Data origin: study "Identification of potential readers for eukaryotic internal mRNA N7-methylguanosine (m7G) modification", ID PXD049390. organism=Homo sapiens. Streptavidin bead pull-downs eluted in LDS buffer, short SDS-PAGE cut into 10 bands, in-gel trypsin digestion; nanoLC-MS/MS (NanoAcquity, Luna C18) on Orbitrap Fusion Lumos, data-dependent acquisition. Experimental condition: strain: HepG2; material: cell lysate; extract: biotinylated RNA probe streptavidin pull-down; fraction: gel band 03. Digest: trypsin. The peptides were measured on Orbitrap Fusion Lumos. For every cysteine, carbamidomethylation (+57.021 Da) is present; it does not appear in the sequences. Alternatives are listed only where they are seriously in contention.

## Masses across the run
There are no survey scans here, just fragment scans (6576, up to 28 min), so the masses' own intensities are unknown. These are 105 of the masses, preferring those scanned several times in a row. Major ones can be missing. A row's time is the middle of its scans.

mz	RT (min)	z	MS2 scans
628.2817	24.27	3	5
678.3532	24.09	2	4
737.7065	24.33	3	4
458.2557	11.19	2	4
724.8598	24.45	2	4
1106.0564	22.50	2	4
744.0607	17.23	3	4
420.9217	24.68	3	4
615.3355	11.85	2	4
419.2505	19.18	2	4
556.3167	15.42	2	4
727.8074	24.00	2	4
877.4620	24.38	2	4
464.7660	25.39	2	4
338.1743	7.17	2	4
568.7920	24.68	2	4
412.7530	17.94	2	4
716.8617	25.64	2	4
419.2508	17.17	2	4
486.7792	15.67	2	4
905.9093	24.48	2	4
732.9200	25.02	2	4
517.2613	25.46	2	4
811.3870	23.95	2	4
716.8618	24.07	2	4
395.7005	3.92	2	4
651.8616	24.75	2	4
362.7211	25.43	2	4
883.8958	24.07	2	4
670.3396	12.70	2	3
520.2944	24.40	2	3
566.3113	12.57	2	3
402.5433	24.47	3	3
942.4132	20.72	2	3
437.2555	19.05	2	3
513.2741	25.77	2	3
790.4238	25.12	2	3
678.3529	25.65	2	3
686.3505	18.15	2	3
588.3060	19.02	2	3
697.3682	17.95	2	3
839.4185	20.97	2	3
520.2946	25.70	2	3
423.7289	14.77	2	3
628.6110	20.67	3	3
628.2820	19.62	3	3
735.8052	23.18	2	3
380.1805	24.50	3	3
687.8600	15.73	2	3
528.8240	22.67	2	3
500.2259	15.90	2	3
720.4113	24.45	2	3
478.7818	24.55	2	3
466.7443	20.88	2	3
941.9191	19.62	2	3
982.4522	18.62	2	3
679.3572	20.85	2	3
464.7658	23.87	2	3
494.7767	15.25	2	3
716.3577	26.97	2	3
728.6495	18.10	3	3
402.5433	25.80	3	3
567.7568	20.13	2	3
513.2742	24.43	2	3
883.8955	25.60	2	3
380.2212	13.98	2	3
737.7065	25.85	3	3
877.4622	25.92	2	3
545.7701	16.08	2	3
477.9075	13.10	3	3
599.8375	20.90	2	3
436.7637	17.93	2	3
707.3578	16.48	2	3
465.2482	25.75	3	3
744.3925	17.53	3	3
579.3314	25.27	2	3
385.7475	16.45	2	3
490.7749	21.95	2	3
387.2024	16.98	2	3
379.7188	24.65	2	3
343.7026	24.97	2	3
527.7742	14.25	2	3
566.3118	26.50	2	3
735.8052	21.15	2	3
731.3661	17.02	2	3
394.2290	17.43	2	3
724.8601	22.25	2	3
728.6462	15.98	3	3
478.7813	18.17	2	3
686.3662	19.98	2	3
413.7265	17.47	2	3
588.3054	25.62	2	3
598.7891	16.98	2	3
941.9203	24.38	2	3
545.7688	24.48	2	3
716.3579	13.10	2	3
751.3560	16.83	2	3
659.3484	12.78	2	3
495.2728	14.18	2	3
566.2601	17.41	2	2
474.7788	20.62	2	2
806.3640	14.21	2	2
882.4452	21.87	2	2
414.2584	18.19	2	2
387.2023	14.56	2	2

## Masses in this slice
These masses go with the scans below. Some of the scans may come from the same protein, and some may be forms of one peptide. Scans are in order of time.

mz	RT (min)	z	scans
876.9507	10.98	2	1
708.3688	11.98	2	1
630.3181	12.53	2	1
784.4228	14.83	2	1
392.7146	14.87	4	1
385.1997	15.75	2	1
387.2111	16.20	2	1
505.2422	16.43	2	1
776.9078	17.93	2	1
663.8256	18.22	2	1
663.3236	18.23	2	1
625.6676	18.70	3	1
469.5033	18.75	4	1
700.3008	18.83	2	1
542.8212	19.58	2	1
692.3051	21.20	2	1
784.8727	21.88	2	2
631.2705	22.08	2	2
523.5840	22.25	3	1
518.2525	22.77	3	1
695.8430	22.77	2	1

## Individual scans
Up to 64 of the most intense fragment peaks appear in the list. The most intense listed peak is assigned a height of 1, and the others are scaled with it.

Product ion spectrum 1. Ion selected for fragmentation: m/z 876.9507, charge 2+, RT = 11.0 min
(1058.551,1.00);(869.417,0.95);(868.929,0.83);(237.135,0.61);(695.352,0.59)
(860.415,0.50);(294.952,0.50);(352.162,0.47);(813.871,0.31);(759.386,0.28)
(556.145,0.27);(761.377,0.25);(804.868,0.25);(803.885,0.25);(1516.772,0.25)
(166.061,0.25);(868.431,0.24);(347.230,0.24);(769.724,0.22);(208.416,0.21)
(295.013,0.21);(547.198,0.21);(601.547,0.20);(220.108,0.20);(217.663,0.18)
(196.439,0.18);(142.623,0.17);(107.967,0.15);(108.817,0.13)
Best match: VHDSQKPQDQDKLSK, fairly confident
What each peak is:
| m/z | ion |
|---|---|
| 237.14 | b(2) |
| 347.23 | y(3) |
| 352.16 | b(3) |
| 695.35 | b(6) |
| 803.89 | b(14)^2 |
| 868.43 | p-17^2 |
| 1058.55 | y(9) |
| 1516.77 | y(13) |

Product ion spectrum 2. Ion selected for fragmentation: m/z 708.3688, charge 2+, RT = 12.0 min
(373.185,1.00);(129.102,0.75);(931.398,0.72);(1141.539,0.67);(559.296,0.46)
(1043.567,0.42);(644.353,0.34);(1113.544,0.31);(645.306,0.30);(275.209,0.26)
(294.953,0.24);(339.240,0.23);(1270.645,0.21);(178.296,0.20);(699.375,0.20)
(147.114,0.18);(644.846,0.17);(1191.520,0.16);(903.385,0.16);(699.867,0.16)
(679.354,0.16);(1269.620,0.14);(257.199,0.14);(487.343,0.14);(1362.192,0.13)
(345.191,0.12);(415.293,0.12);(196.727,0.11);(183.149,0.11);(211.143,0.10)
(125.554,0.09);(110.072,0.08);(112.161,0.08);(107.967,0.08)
Best match: RTDPECTAPIKK, fairly confident
What each peak is:
| m/z | ion |
|---|---|
| 129.10 | y(1)-18 |
| 147.11 | y(1) |
| 183.15 | internal-PI-28 |
| 211.14 | internal-PI |
| 257.20 | y(2)-18 |
| 275.21 | y(2) |
| 339.24 | internal-PIK |
| 345.19 | a(3) |
| 373.19 | b(3) |
| 931.40 | b(8) |
| 1043.57 | y(9) |
| 1113.54 | a(10) |
| 1141.54 | b(10) |

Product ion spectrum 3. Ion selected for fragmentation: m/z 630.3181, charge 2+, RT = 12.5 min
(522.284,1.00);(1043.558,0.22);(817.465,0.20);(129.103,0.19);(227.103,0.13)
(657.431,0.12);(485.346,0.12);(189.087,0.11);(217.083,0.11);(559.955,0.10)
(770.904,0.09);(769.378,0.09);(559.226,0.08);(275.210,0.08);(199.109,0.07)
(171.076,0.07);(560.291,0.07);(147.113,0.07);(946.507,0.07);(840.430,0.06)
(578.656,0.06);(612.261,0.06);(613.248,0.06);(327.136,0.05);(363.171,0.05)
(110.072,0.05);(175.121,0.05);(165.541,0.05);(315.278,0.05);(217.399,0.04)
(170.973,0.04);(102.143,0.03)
Relative to scan 2, the neutral mass is about 156.10 Da lighter. Shared peaks include scan 2's y(1), y(2) and y(9). Moved by the same mass: that scan's b(3) to 217.08 (b(2) here).
Best match: TDPECTAPIKK, confident
What each peak is:
| m/z | ion |
|---|---|
| 129.10 | y(1)-18 |
| 147.11 | y(1) |
| 189.09 | a(2) |
| 199.11 | internal-PE-28 |
| 217.08 | b(2) |
| 227.10 | internal-PE |
| 275.21 | y(2) |
| 485.35 | y(4) |
| 522.28 | y(9)^2 |
| 657.43 | y(6) |
| 817.47 | y(7) |
| 946.51 | y(8) |
| 1043.56 | y(9) |

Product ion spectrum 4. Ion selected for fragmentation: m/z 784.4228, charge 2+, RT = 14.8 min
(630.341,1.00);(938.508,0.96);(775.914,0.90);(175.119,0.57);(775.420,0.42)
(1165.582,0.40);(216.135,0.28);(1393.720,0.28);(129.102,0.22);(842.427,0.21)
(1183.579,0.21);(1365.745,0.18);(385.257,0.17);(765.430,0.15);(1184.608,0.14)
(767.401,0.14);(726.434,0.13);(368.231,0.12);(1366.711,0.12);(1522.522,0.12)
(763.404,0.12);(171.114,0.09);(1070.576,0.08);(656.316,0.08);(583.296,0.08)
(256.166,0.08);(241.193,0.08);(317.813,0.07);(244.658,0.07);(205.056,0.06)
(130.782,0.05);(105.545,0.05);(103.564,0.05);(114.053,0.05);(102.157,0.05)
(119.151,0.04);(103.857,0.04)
Best match: AVSKPSRPDMNPIR, fairly confident
What each peak is:
| m/z | ion |
|---|---|
| 171.11 | b(2) |
| 175.12 | y(1) |
| 216.14 | internal-SK |
| 368.23 | b(4)-18 |
| 385.26 | y(3) |
| 583.30 | b(11)-18^2 |
| 630.34 | y(5) |
| 726.43 | b(7) |
| 775.42 | p-18^2 |
| 775.91 | p-17^2 |
| 842.43 | y(7) |
| 938.51 | b(9) |
| 1165.58 | b(11)-18 |
| 1393.72 | b(13) |

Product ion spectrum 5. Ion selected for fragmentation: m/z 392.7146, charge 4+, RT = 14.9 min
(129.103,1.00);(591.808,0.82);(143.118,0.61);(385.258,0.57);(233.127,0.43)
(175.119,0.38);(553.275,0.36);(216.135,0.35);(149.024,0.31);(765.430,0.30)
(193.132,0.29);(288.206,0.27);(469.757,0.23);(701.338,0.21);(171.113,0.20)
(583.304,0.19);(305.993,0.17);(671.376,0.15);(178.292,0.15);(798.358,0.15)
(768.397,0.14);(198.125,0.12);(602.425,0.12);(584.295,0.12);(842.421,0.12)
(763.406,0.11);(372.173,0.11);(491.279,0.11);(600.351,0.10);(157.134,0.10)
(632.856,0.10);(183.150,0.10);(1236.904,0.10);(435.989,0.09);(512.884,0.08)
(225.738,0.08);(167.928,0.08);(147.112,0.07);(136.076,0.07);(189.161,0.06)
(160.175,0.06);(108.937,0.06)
Same neutral mass as scan 4, at another charge and at about the same time. Shared peaks include that scan's b(2), y(1), y(3) and y(7).
Best match: AVSKPSRPDMNPIR, confident
What each peak is:
| m/z | ion |
|---|---|
| 143.12 | a(2) |
| 171.11 | b(2) |
| 175.12 | y(1) |
| 193.13 | y(3)^2 |
| 288.21 | y(2) |
| 385.26 | y(3) |
| 469.76 | b(9)^2 |
| 553.28 | internal-PSRPD |
| 591.81 | y(10)^2 |
| 842.42 | y(7) |

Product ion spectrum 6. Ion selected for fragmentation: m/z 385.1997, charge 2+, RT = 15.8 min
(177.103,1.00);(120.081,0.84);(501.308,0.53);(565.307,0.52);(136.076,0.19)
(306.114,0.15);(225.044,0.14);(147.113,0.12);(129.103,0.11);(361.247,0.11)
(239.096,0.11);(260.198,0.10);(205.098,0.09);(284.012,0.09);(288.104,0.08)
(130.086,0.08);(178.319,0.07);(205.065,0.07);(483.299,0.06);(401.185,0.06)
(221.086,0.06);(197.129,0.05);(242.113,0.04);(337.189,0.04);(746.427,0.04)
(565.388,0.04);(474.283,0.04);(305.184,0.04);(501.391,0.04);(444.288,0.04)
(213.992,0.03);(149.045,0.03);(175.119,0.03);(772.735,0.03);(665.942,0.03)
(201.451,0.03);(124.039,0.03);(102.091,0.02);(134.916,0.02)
Best match: GFGM(ox)TLK, fairly confident
What each peak is:
| m/z | ion |
|---|---|
| 120.08 | imm F |
| 129.10 | y(1)-18 |
| 130.09 | y(1)-17 |
| 147.11 | y(1) |
| 177.10 | a(2) |
| 205.07 | internal-GM(ox) |
| 205.10 | b(2) |
| 260.20 | y(2) |
| 288.10 | internal-GM(ox)T-18 |
| 306.11 | internal-GM(ox)T |
| 361.25 | y(3) |
| 501.31 | y(5)-64 |
| 565.31 | y(5) |

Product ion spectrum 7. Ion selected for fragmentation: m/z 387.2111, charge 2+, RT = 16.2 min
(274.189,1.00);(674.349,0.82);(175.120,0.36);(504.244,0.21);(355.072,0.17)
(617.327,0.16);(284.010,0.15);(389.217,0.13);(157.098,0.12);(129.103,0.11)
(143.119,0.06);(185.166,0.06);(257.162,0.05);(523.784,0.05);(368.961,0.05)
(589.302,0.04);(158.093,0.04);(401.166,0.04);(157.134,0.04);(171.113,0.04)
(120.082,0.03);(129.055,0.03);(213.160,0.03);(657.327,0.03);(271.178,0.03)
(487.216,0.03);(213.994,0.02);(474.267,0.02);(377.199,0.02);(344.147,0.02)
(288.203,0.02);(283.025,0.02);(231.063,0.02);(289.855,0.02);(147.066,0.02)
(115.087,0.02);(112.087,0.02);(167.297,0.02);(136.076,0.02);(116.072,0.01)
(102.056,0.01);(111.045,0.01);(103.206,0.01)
Best match: VGIDDVR, confident
What each peak is:
| m/z | ion |
|---|---|
| 112.09 | imm R-17 |
| 129.10 | a(2) |
| 143.12 | internal-GI-28 |
| 157.10 | b(2) |
| 158.09 | y(1)-17 |
| 171.11 | internal-GI |
| 175.12 | y(1) |
| 231.06 | internal-DD |
| 257.16 | y(2)-17 |
| 274.19 | y(2) |
| 344.15 | internal-IDD |
| 389.22 | y(3) |
| 401.17 | internal-GIDD |
| 487.22 | y(4)-17 |
| 504.24 | y(4) |
| 617.33 | y(5) |
| 657.33 | y(6)-17 |
| 674.35 | y(6) |

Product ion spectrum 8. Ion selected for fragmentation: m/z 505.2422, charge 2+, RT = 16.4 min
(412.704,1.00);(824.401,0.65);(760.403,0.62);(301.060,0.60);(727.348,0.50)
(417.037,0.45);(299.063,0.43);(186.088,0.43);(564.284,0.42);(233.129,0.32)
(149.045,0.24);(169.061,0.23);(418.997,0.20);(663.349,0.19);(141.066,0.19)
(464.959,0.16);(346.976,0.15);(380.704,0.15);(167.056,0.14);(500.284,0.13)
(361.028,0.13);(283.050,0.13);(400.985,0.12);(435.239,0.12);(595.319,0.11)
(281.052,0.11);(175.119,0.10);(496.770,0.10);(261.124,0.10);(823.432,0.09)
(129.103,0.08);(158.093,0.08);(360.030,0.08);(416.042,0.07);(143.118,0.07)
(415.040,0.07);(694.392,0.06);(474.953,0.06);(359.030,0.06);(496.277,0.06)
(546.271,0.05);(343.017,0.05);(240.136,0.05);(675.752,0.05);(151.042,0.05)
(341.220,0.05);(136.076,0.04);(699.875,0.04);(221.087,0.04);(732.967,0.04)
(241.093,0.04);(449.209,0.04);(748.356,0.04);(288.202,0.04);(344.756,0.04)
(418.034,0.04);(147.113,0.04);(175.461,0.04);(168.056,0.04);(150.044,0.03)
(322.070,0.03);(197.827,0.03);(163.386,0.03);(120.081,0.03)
Best match: ANPYEM(ox)IR, confident
What each peak is:
| m/z | ion |
|---|---|
| 136.08 | imm Y |
| 158.09 | a(2) |
| 169.06 | b(2)-17 |
| 175.12 | y(1) |
| 186.09 | b(2) |
| 288.20 | y(2) |
| 380.70 | y(6)-64^2 |
| 412.70 | y(6)^2 |
| 435.24 | y(3) |
| 500.28 | y(4)-64 |
| 546.27 | y(4)-18 |
| 564.28 | y(4) |
| 663.35 | y(5)-64 |
| 727.35 | y(5) |
| 760.40 | y(6)-64 |
| 824.40 | y(6) |

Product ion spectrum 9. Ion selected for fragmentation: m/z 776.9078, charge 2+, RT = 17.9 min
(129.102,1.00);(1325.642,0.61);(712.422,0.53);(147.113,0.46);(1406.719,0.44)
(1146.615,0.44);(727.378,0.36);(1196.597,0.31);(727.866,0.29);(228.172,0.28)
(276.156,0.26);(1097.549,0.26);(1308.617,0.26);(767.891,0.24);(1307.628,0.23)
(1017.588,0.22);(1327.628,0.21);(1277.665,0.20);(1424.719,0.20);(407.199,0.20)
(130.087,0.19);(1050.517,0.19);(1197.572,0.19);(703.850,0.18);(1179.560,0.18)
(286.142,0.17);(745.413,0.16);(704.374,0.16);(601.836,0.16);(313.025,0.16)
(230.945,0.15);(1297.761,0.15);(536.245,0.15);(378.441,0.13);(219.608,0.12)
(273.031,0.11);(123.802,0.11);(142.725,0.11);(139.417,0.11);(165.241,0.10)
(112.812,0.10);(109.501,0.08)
Best match: VKEVYRLEEMEK, confident
What each peak is:
| m/z | ion |
|---|---|
| 129.10 | y(1)-18 |
| 130.09 | y(1)-17 |
| 147.11 | y(1) |
| 228.17 | b(2) |
| 276.16 | y(2) |
| 407.20 | y(3) |
| 536.25 | y(4) |
| 703.85 | b(11)^2 |
| 727.38 | y(11)^2 |
| 767.89 | p-18^2 |
| 1017.59 | b(8) |
| 1097.55 | y(8) |
| 1146.62 | b(9) |
| 1179.56 | y(9)-17 |
| 1196.60 | y(9) |
| 1277.67 | b(10) |
| 1307.63 | y(10)-18 |
| 1308.62 | y(10)-17 |
| 1325.64 | y(10) |
| 1406.72 | b(11) |

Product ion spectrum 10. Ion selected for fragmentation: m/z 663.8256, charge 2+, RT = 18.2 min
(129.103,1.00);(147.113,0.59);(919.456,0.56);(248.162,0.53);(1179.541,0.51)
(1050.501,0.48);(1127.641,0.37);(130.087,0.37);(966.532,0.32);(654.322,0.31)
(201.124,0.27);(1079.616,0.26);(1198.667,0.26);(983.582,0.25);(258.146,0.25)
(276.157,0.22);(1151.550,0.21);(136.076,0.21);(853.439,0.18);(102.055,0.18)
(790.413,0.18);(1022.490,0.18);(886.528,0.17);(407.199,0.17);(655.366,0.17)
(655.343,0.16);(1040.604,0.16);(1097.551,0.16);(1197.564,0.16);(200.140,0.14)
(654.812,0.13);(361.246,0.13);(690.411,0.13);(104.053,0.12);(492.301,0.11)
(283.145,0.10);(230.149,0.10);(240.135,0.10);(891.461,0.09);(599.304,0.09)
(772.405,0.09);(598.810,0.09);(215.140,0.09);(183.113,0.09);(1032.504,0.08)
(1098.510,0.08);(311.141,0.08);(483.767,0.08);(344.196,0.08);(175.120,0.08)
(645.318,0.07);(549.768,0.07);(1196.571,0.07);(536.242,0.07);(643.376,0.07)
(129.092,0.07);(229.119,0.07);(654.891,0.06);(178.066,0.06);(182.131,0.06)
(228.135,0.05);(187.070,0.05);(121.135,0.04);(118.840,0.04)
Best match: EVYRLEEMEK as its M+1 isotope, confident
What each peak is:
| m/z | ion |
|---|---|
| 102.06 | a(1) |
| 104.05 | imm M |
| 129.10 | y(1)-18 |
| 130.09 | y(1)-17 |
| 136.08 | imm Y |
| 147.11 | y(1) |
| 201.12 | a(2) |
| 229.12 | b(2) |
| 258.15 | y(2)-18 |
| 276.16 | y(2) |
| 407.20 | y(3) |
| 536.24 | y(4) |
| 598.81 | y(9)^2 |
| 654.32 | p-18^2 |
| 654.81 | p-17^2 |
| 772.41 | b(6)-18 |
| 790.41 | b(6) |
| 891.46 | a(7) |
| 919.46 | b(7) |
| 1050.50 | b(8) |
| 1151.55 | a(9) |
| 1179.54 | b(9) |

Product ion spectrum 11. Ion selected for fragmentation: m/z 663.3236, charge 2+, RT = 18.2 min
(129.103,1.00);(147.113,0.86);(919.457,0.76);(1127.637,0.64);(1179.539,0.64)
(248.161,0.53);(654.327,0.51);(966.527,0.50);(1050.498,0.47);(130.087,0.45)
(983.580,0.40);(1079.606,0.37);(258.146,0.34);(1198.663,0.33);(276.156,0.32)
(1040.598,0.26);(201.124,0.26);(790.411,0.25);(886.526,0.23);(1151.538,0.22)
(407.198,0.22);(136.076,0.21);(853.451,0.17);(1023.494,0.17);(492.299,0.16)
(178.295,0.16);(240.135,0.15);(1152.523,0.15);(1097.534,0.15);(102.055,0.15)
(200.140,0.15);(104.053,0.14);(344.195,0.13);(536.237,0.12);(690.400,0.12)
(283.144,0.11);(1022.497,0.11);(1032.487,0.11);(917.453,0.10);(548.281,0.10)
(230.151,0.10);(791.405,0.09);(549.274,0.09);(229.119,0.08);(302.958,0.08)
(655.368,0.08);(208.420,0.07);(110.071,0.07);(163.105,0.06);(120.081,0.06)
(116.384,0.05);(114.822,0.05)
Relative to scan 9, this peptide measures about 227.17 Da lighter. Recurring here: scan 9's y(1), y(2), y(3), y(4) and y(8). Shifted by that mass: that scan's b(8) to 790.41 (b(6) here), b(9) to 919.46 (b(7) here), b(10) to 1050.50 (b(8) here), b(11) to 1179.54 (b(9) here).
Best match: EVYRLEEMEK, confident
What each peak is:
| m/z | ion |
|---|---|
| 102.06 | a(1) |
| 104.05 | imm M |
| 129.10 | y(1)-18 |
| 130.09 | y(1)-17 |
| 136.08 | imm Y |
| 147.11 | y(1) |
| 201.12 | a(2) |
| 229.12 | b(2) |
| 258.15 | y(2)-18 |
| 276.16 | y(2) |
| 407.20 | y(3) |
| 536.24 | y(4) |
| 548.28 | b(4) |
| 549.27 | y(8)^2 |
| 654.33 | p-18^2 |
| 790.41 | b(6) |
| 917.45 | y(7)-17 |
| 919.46 | b(7) |
| 1022.50 | a(8) |
| 1032.49 | b(8)-18 |
| 1050.50 | b(8) |
| 1097.53 | y(8) |
| 1151.54 | a(9) |
| 1179.54 | b(9) |

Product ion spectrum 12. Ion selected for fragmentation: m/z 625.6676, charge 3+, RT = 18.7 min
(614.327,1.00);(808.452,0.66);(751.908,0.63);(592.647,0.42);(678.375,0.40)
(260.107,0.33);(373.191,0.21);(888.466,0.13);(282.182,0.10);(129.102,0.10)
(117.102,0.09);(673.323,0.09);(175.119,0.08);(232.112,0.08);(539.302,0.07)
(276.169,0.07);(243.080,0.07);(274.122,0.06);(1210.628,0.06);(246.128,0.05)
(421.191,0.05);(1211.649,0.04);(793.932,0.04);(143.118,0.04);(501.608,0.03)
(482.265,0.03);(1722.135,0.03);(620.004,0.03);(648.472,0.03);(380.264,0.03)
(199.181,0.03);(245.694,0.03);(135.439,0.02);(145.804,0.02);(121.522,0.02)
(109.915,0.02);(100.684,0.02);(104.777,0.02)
Best match: VCLFKPITSRPANSER, fairly confident
What each peak is:
| m/z | ion |
|---|---|
| 175.12 | y(1) |
| 232.11 | a(2) |
| 246.13 | internal-CL-28 |
| 260.11 | b(2) |
| 274.12 | internal-CL |
| 276.17 | internal-FK |
| 373.19 | b(3) |
| 421.19 | internal-CLF |
| 501.61 | y(13)^3 |
| 539.30 | y(14)^3 |
| 592.65 | y(15)^3 |
| 614.33 | y(11)^2 |
| 673.32 | y(6) |
| 678.38 | y(12)^2 |
| 751.91 | y(13)^2 |
| 808.45 | y(14)^2 |
| 888.47 | y(15)^2 |
| 1210.63 | y(11)-17 |

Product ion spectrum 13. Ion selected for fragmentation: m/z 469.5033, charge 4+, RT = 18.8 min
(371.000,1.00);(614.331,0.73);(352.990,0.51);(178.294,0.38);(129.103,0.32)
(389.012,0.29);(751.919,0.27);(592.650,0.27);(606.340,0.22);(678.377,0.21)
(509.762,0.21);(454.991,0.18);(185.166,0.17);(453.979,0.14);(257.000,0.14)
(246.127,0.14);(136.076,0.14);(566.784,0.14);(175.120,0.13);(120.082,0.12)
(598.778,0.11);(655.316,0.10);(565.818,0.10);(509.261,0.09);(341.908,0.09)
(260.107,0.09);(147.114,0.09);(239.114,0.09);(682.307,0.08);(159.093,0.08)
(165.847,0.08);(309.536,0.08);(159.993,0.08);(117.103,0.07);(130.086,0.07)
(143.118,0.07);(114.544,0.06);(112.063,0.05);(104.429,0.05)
Same neutral mass as scan 12, in a different charge state and at about the same time. Recurring here: scan 12's b(2), y(1), y(11)^2, y(12)^2, y(13)^2 and y(15)^3.
Best match: VCLFKPITSRPANSER, fairly confident
What each peak is:
| m/z | ion |
|---|---|
| 120.08 | imm F |
| 175.12 | y(1) |
| 260.11 | b(2) |
| 509.26 | y(9)^2 |
| 592.65 | y(15)^3 |
| 614.33 | y(11)^2 |
| 655.32 | y(6)-18 |
| 678.38 | y(12)^2 |
| 751.92 | y(13)^2 |

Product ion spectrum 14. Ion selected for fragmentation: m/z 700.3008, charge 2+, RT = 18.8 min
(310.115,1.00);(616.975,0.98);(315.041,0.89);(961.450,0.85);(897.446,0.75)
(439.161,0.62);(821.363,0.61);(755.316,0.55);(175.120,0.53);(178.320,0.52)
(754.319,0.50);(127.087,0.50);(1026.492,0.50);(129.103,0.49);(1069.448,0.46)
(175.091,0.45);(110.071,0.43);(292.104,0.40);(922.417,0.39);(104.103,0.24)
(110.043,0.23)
Best match: GDHEFTDYM(ox)IR, fairly confident
What each peak is:
| m/z | ion |
|---|---|
| 110.07 | imm H |
| 175.12 | y(1) |
| 292.10 | b(3)-18 |
| 310.12 | b(3) |
| 439.16 | b(4) |
| 897.45 | y(7)-64 |
| 961.45 | y(7) |
| 1026.49 | y(8)-64 |

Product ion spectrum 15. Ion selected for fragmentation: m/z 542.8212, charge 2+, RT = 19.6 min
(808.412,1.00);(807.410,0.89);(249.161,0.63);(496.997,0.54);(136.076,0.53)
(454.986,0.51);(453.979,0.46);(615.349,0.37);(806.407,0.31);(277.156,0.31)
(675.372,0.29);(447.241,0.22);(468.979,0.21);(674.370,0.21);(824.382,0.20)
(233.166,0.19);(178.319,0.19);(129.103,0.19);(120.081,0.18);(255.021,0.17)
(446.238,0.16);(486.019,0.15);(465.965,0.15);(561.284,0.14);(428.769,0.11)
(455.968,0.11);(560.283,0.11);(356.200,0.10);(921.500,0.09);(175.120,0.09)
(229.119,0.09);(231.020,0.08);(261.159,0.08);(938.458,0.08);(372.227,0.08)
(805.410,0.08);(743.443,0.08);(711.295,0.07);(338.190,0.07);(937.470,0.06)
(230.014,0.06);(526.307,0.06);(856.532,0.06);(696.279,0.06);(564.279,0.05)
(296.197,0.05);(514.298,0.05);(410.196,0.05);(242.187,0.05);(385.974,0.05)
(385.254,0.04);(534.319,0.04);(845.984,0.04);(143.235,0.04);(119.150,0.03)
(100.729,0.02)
Best match: LDLKTELPR, fairly confident
What each peak is:
| m/z | ion |
|---|---|
| 175.12 | y(1) |
| 229.12 | b(2) |
| 372.23 | y(6)^2 |
| 385.25 | y(3) |
| 428.77 | y(7)^2 |
| 514.30 | y(4) |
| 534.32 | p-17^2 |
| 615.35 | y(5) |
| 743.44 | y(6) |
| 856.53 | y(7) |

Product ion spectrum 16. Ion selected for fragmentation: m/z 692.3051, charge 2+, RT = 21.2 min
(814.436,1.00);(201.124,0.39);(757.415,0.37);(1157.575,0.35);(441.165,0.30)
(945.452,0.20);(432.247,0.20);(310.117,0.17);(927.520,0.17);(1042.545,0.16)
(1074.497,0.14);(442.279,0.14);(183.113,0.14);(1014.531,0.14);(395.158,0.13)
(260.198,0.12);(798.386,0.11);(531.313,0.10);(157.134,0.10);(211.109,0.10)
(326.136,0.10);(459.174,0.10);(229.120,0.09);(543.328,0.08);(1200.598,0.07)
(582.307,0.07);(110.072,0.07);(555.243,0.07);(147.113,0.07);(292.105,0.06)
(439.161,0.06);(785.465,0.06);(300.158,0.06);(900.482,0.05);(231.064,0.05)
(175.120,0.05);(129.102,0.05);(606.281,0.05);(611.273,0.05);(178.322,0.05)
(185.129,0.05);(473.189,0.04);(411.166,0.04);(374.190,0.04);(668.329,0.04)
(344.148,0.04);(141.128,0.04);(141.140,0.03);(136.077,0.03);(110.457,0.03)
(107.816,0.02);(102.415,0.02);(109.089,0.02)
Compared with scan 14, this peptide measures about 15.99 Da lighter. The peaks in common include that scan's b(3), b(4) and y(1). Shifted by that mass: scan 14's y(7) to 945.45.
Best match: GDHEFTDYMIR, confident
What each peak is:
| m/z | ion |
|---|---|
| 110.07 | imm H |
| 136.08 | imm Y |
| 175.12 | y(1) |
| 292.11 | b(3)-18 |
| 310.12 | b(3) |
| 411.17 | a(4) |
| 439.16 | b(4) |
| 582.31 | y(4) |
| 606.28 | y(9)^2 |
| 798.39 | y(6) |
| 945.45 | y(7) |
| 1074.50 | y(8) |

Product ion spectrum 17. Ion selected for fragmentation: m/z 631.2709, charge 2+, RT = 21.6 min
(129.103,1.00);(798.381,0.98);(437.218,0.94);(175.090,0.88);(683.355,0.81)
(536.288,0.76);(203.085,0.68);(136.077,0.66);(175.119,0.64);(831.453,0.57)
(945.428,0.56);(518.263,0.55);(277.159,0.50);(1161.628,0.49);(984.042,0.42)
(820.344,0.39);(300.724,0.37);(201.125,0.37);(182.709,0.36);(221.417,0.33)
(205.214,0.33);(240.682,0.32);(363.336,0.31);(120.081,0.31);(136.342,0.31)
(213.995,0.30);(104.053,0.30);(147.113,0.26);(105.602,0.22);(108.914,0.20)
Best match: MANM(ox)DFVFDR, confident
What each peak is:
| m/z | ion |
|---|---|
| 104.05 | imm M |
| 120.08 | imm F |
| 175.09 | a(2) |
| 175.12 | y(1) |
| 203.09 | b(2) |
| 437.22 | y(3) |
| 518.26 | y(4)-18 |
| 536.29 | y(4) |
| 683.36 | y(5) |
| 798.38 | y(6) |
| 945.43 | y(7) |

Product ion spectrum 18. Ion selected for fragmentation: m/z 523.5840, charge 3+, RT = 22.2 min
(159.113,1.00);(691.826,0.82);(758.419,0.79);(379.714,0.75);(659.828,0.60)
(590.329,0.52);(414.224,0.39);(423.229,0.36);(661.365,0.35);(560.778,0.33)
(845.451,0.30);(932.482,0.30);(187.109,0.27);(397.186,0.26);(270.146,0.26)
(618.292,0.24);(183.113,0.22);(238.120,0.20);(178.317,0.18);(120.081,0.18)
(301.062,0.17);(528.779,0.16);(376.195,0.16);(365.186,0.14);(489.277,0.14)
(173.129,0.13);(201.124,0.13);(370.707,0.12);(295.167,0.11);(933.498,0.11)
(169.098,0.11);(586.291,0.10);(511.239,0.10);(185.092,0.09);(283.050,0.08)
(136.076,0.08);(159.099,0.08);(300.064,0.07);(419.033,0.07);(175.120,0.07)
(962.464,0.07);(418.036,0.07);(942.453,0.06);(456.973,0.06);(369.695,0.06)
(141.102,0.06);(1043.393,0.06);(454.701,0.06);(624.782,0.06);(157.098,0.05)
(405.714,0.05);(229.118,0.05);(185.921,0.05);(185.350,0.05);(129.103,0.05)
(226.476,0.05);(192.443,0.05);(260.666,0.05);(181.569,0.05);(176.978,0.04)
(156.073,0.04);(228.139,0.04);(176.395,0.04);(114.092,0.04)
Best match: SVFDVLDGEEM(ox)RR, confident
What each peak is:
| m/z | ion |
|---|---|
| 120.08 | imm F |
| 159.11 | a(2) |
| 169.10 | b(2)-18 |
| 175.12 | y(1) |
| 187.11 | b(2) |
| 365.19 | y(6)-64^2 |
| 397.19 | y(6)^2 |
| 454.70 | y(7)^2 |
| 511.24 | y(8)^2 |
| 528.78 | y(9)-64^2 |
| 560.78 | y(9)^2 |
| 586.29 | y(10)-64^2 |
| 618.29 | y(10)^2 |
| 659.83 | y(11)-64^2 |
| 661.37 | b(6) |
| 691.83 | y(11)^2 |
Probable co-eluting peptide: LSSPATLNSR, charge 2, m/z 523.28; its peaks: b(2) 201.12, y(3) 376.20, y(4) 489.28, y(5) 590.33, y(7) 758.42, y(8) 845.45, y(9) 932.48

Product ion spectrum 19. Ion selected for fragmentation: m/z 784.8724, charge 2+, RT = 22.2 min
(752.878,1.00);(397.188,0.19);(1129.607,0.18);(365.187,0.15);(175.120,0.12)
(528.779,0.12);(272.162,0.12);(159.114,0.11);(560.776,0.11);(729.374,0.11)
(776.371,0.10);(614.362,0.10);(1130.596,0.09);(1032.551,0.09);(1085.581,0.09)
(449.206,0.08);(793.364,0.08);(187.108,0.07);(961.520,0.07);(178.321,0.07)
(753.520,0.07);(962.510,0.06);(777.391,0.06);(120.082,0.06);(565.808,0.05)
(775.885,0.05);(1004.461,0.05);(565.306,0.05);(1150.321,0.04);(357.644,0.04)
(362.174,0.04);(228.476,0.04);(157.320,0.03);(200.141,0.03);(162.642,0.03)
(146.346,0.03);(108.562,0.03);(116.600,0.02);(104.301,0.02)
The same neutral mass as scan 18, in a different charge state and at about the same time. Recurring here: scan 18's b(2), y(1), y(6)^2 and y(9)^2.
Best match: SVFDVLDGEEM(ox)RR, fairly confident
What each peak is:
| m/z | ion |
|---|---|
| 120.08 | imm F |
| 159.11 | a(2) |
| 175.12 | y(1) |
| 187.11 | b(2) |
| 362.17 | internal-VFD |
| 365.19 | y(6)-64^2 |
| 397.19 | y(6)^2 |
| 449.21 | b(4) |
| 528.78 | y(9)-64^2 |
| 560.78 | y(9)^2 |
| 752.88 | p-64^2 |
| 793.36 | y(6) |
| 1004.46 | y(8)-17 |

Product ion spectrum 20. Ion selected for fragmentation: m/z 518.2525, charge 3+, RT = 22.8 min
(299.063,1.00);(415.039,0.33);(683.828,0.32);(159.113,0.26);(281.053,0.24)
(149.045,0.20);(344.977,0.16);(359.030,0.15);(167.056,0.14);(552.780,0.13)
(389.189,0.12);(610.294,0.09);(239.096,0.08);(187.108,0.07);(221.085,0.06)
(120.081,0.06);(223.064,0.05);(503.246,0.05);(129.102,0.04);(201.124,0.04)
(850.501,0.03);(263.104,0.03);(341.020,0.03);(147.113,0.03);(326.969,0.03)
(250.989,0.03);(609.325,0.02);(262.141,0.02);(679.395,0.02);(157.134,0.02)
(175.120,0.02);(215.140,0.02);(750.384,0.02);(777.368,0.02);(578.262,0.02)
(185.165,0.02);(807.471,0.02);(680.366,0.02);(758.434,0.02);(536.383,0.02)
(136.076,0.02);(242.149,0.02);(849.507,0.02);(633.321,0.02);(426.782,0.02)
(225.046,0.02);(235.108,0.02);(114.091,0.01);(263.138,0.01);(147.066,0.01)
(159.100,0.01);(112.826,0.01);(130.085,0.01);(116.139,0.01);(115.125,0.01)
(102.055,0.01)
Relative to scan 18, the neutral mass is about 15.99 Da lighter. The peaks in common include that scan's b(2) and y(1). Moved by the same mass, divided by the ion's charge: scan 18's y(6)^2 to 389.19, y(8)^2 to 503.25, y(9)^2 to 552.78, y(10)^2 to 610.29, y(11)^2 to 683.83.
Best match: SVFDVLDGEEMRR, confident
What each peak is:
| m/z | ion |
|---|---|
| 102.06 | imm E |
| 120.08 | imm F |
| 159.11 | a(2) |
| 175.12 | y(1) |
| 187.11 | b(2) |
| 389.19 | y(6)^2 |
| 503.25 | y(8)^2 |
| 552.78 | y(9)^2 |
| 610.29 | y(10)^2 |
| 683.83 | y(11)^2 |
| 777.37 | y(6) |

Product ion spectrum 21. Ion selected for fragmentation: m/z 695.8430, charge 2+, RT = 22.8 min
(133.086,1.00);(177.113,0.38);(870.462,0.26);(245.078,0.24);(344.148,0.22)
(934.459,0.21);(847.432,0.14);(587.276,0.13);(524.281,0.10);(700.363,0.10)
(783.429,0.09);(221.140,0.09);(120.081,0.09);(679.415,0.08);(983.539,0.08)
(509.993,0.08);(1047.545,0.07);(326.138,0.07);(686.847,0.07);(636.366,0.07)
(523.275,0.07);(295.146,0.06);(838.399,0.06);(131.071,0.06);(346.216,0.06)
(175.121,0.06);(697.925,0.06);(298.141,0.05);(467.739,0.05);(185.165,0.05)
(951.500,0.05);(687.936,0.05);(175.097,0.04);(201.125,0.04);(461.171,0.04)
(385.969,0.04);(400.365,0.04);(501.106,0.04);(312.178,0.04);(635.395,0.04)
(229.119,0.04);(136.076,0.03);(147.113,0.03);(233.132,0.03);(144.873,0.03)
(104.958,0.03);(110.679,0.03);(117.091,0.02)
Best match: EDVLSFIQM(ox)HR, confident
What each peak is:
| m/z | ion |
|---|---|
| 120.08 | imm F |
| 175.12 | y(1) |
| 245.08 | b(2) |
| 312.18 | y(2) |
| 326.14 | b(3)-18 |
| 344.15 | b(3) |
| 467.74 | y(7)^2 |
| 523.28 | y(4)-64 |
| 524.28 | y(8)^2 |
| 587.28 | y(4) |
| 636.37 | y(5)-64 |
| 686.85 | p-18^2 |
| 700.36 | y(5) |
| 783.43 | y(6)-64 |
| 847.43 | y(6) |
| 870.46 | y(7)-64 |
| 934.46 | y(7) |
| 1047.55 | y(8) |

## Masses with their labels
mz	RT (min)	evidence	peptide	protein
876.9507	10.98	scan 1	VHDSQKPQDQDKLSK	CMTR1
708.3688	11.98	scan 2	RTDPECTAPIKK	CMTR1
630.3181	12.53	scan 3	TDPECTAPIKK	CMTR1
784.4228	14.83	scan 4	AVSKPSRPDMNPIR	CMTR1
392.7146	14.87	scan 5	AVSKPSRPDMNPIR	CMTR1
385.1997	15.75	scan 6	GFGM(ox)TLK	CMTR1
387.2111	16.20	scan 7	VGIDDVR	CMTR1
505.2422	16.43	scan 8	ANPYEM(ox)IR	CMTR1
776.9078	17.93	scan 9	VKEVYRLEEMEK	CMTR1
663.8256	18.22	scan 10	EVYRLEEMEK as its M+1 isotope	CMTR1
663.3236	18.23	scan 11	EVYRLEEMEK	CMTR1
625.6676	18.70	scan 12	VCLFKPITSRPANSER	CMTR1
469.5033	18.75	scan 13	VCLFKPITSRPANSER	CMTR1
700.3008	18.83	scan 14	GDHEFTDYM(ox)IR	CMTR1
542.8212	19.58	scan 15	LDLKTELPR	CMTR1
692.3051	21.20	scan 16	GDHEFTDYMIR	CMTR1
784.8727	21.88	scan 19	SVFDVLDGEEM(ox)RR	CMTR1
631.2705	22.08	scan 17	MANM(ox)DFVFDR	CMTR1
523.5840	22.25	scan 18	SVFDVLDGEEM(ox)RR	CMTR1
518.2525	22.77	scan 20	SVFDVLDGEEMRR	CMTR1
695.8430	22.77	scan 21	EDVLSFIQM(ox)HR	CMTR1

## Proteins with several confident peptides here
- Scans 1, 2, 3, 4, 5, 6, 7, 8, 9, 10, 11, 12, 13, 14, 15, 16, 17, 18, 19, 20 and 21: 15 peptides of Cap-specific mRNA (nucleoside-2'-O-)-methyltransferase 1 (CMTR1, Q8N1G2). These scans cover residues 4-15, 204-216, 221-228, 240-249, 297-303, 427-442, 451-457, 488-498, 625-633, 689-714 and 809-834 of its 835 residues.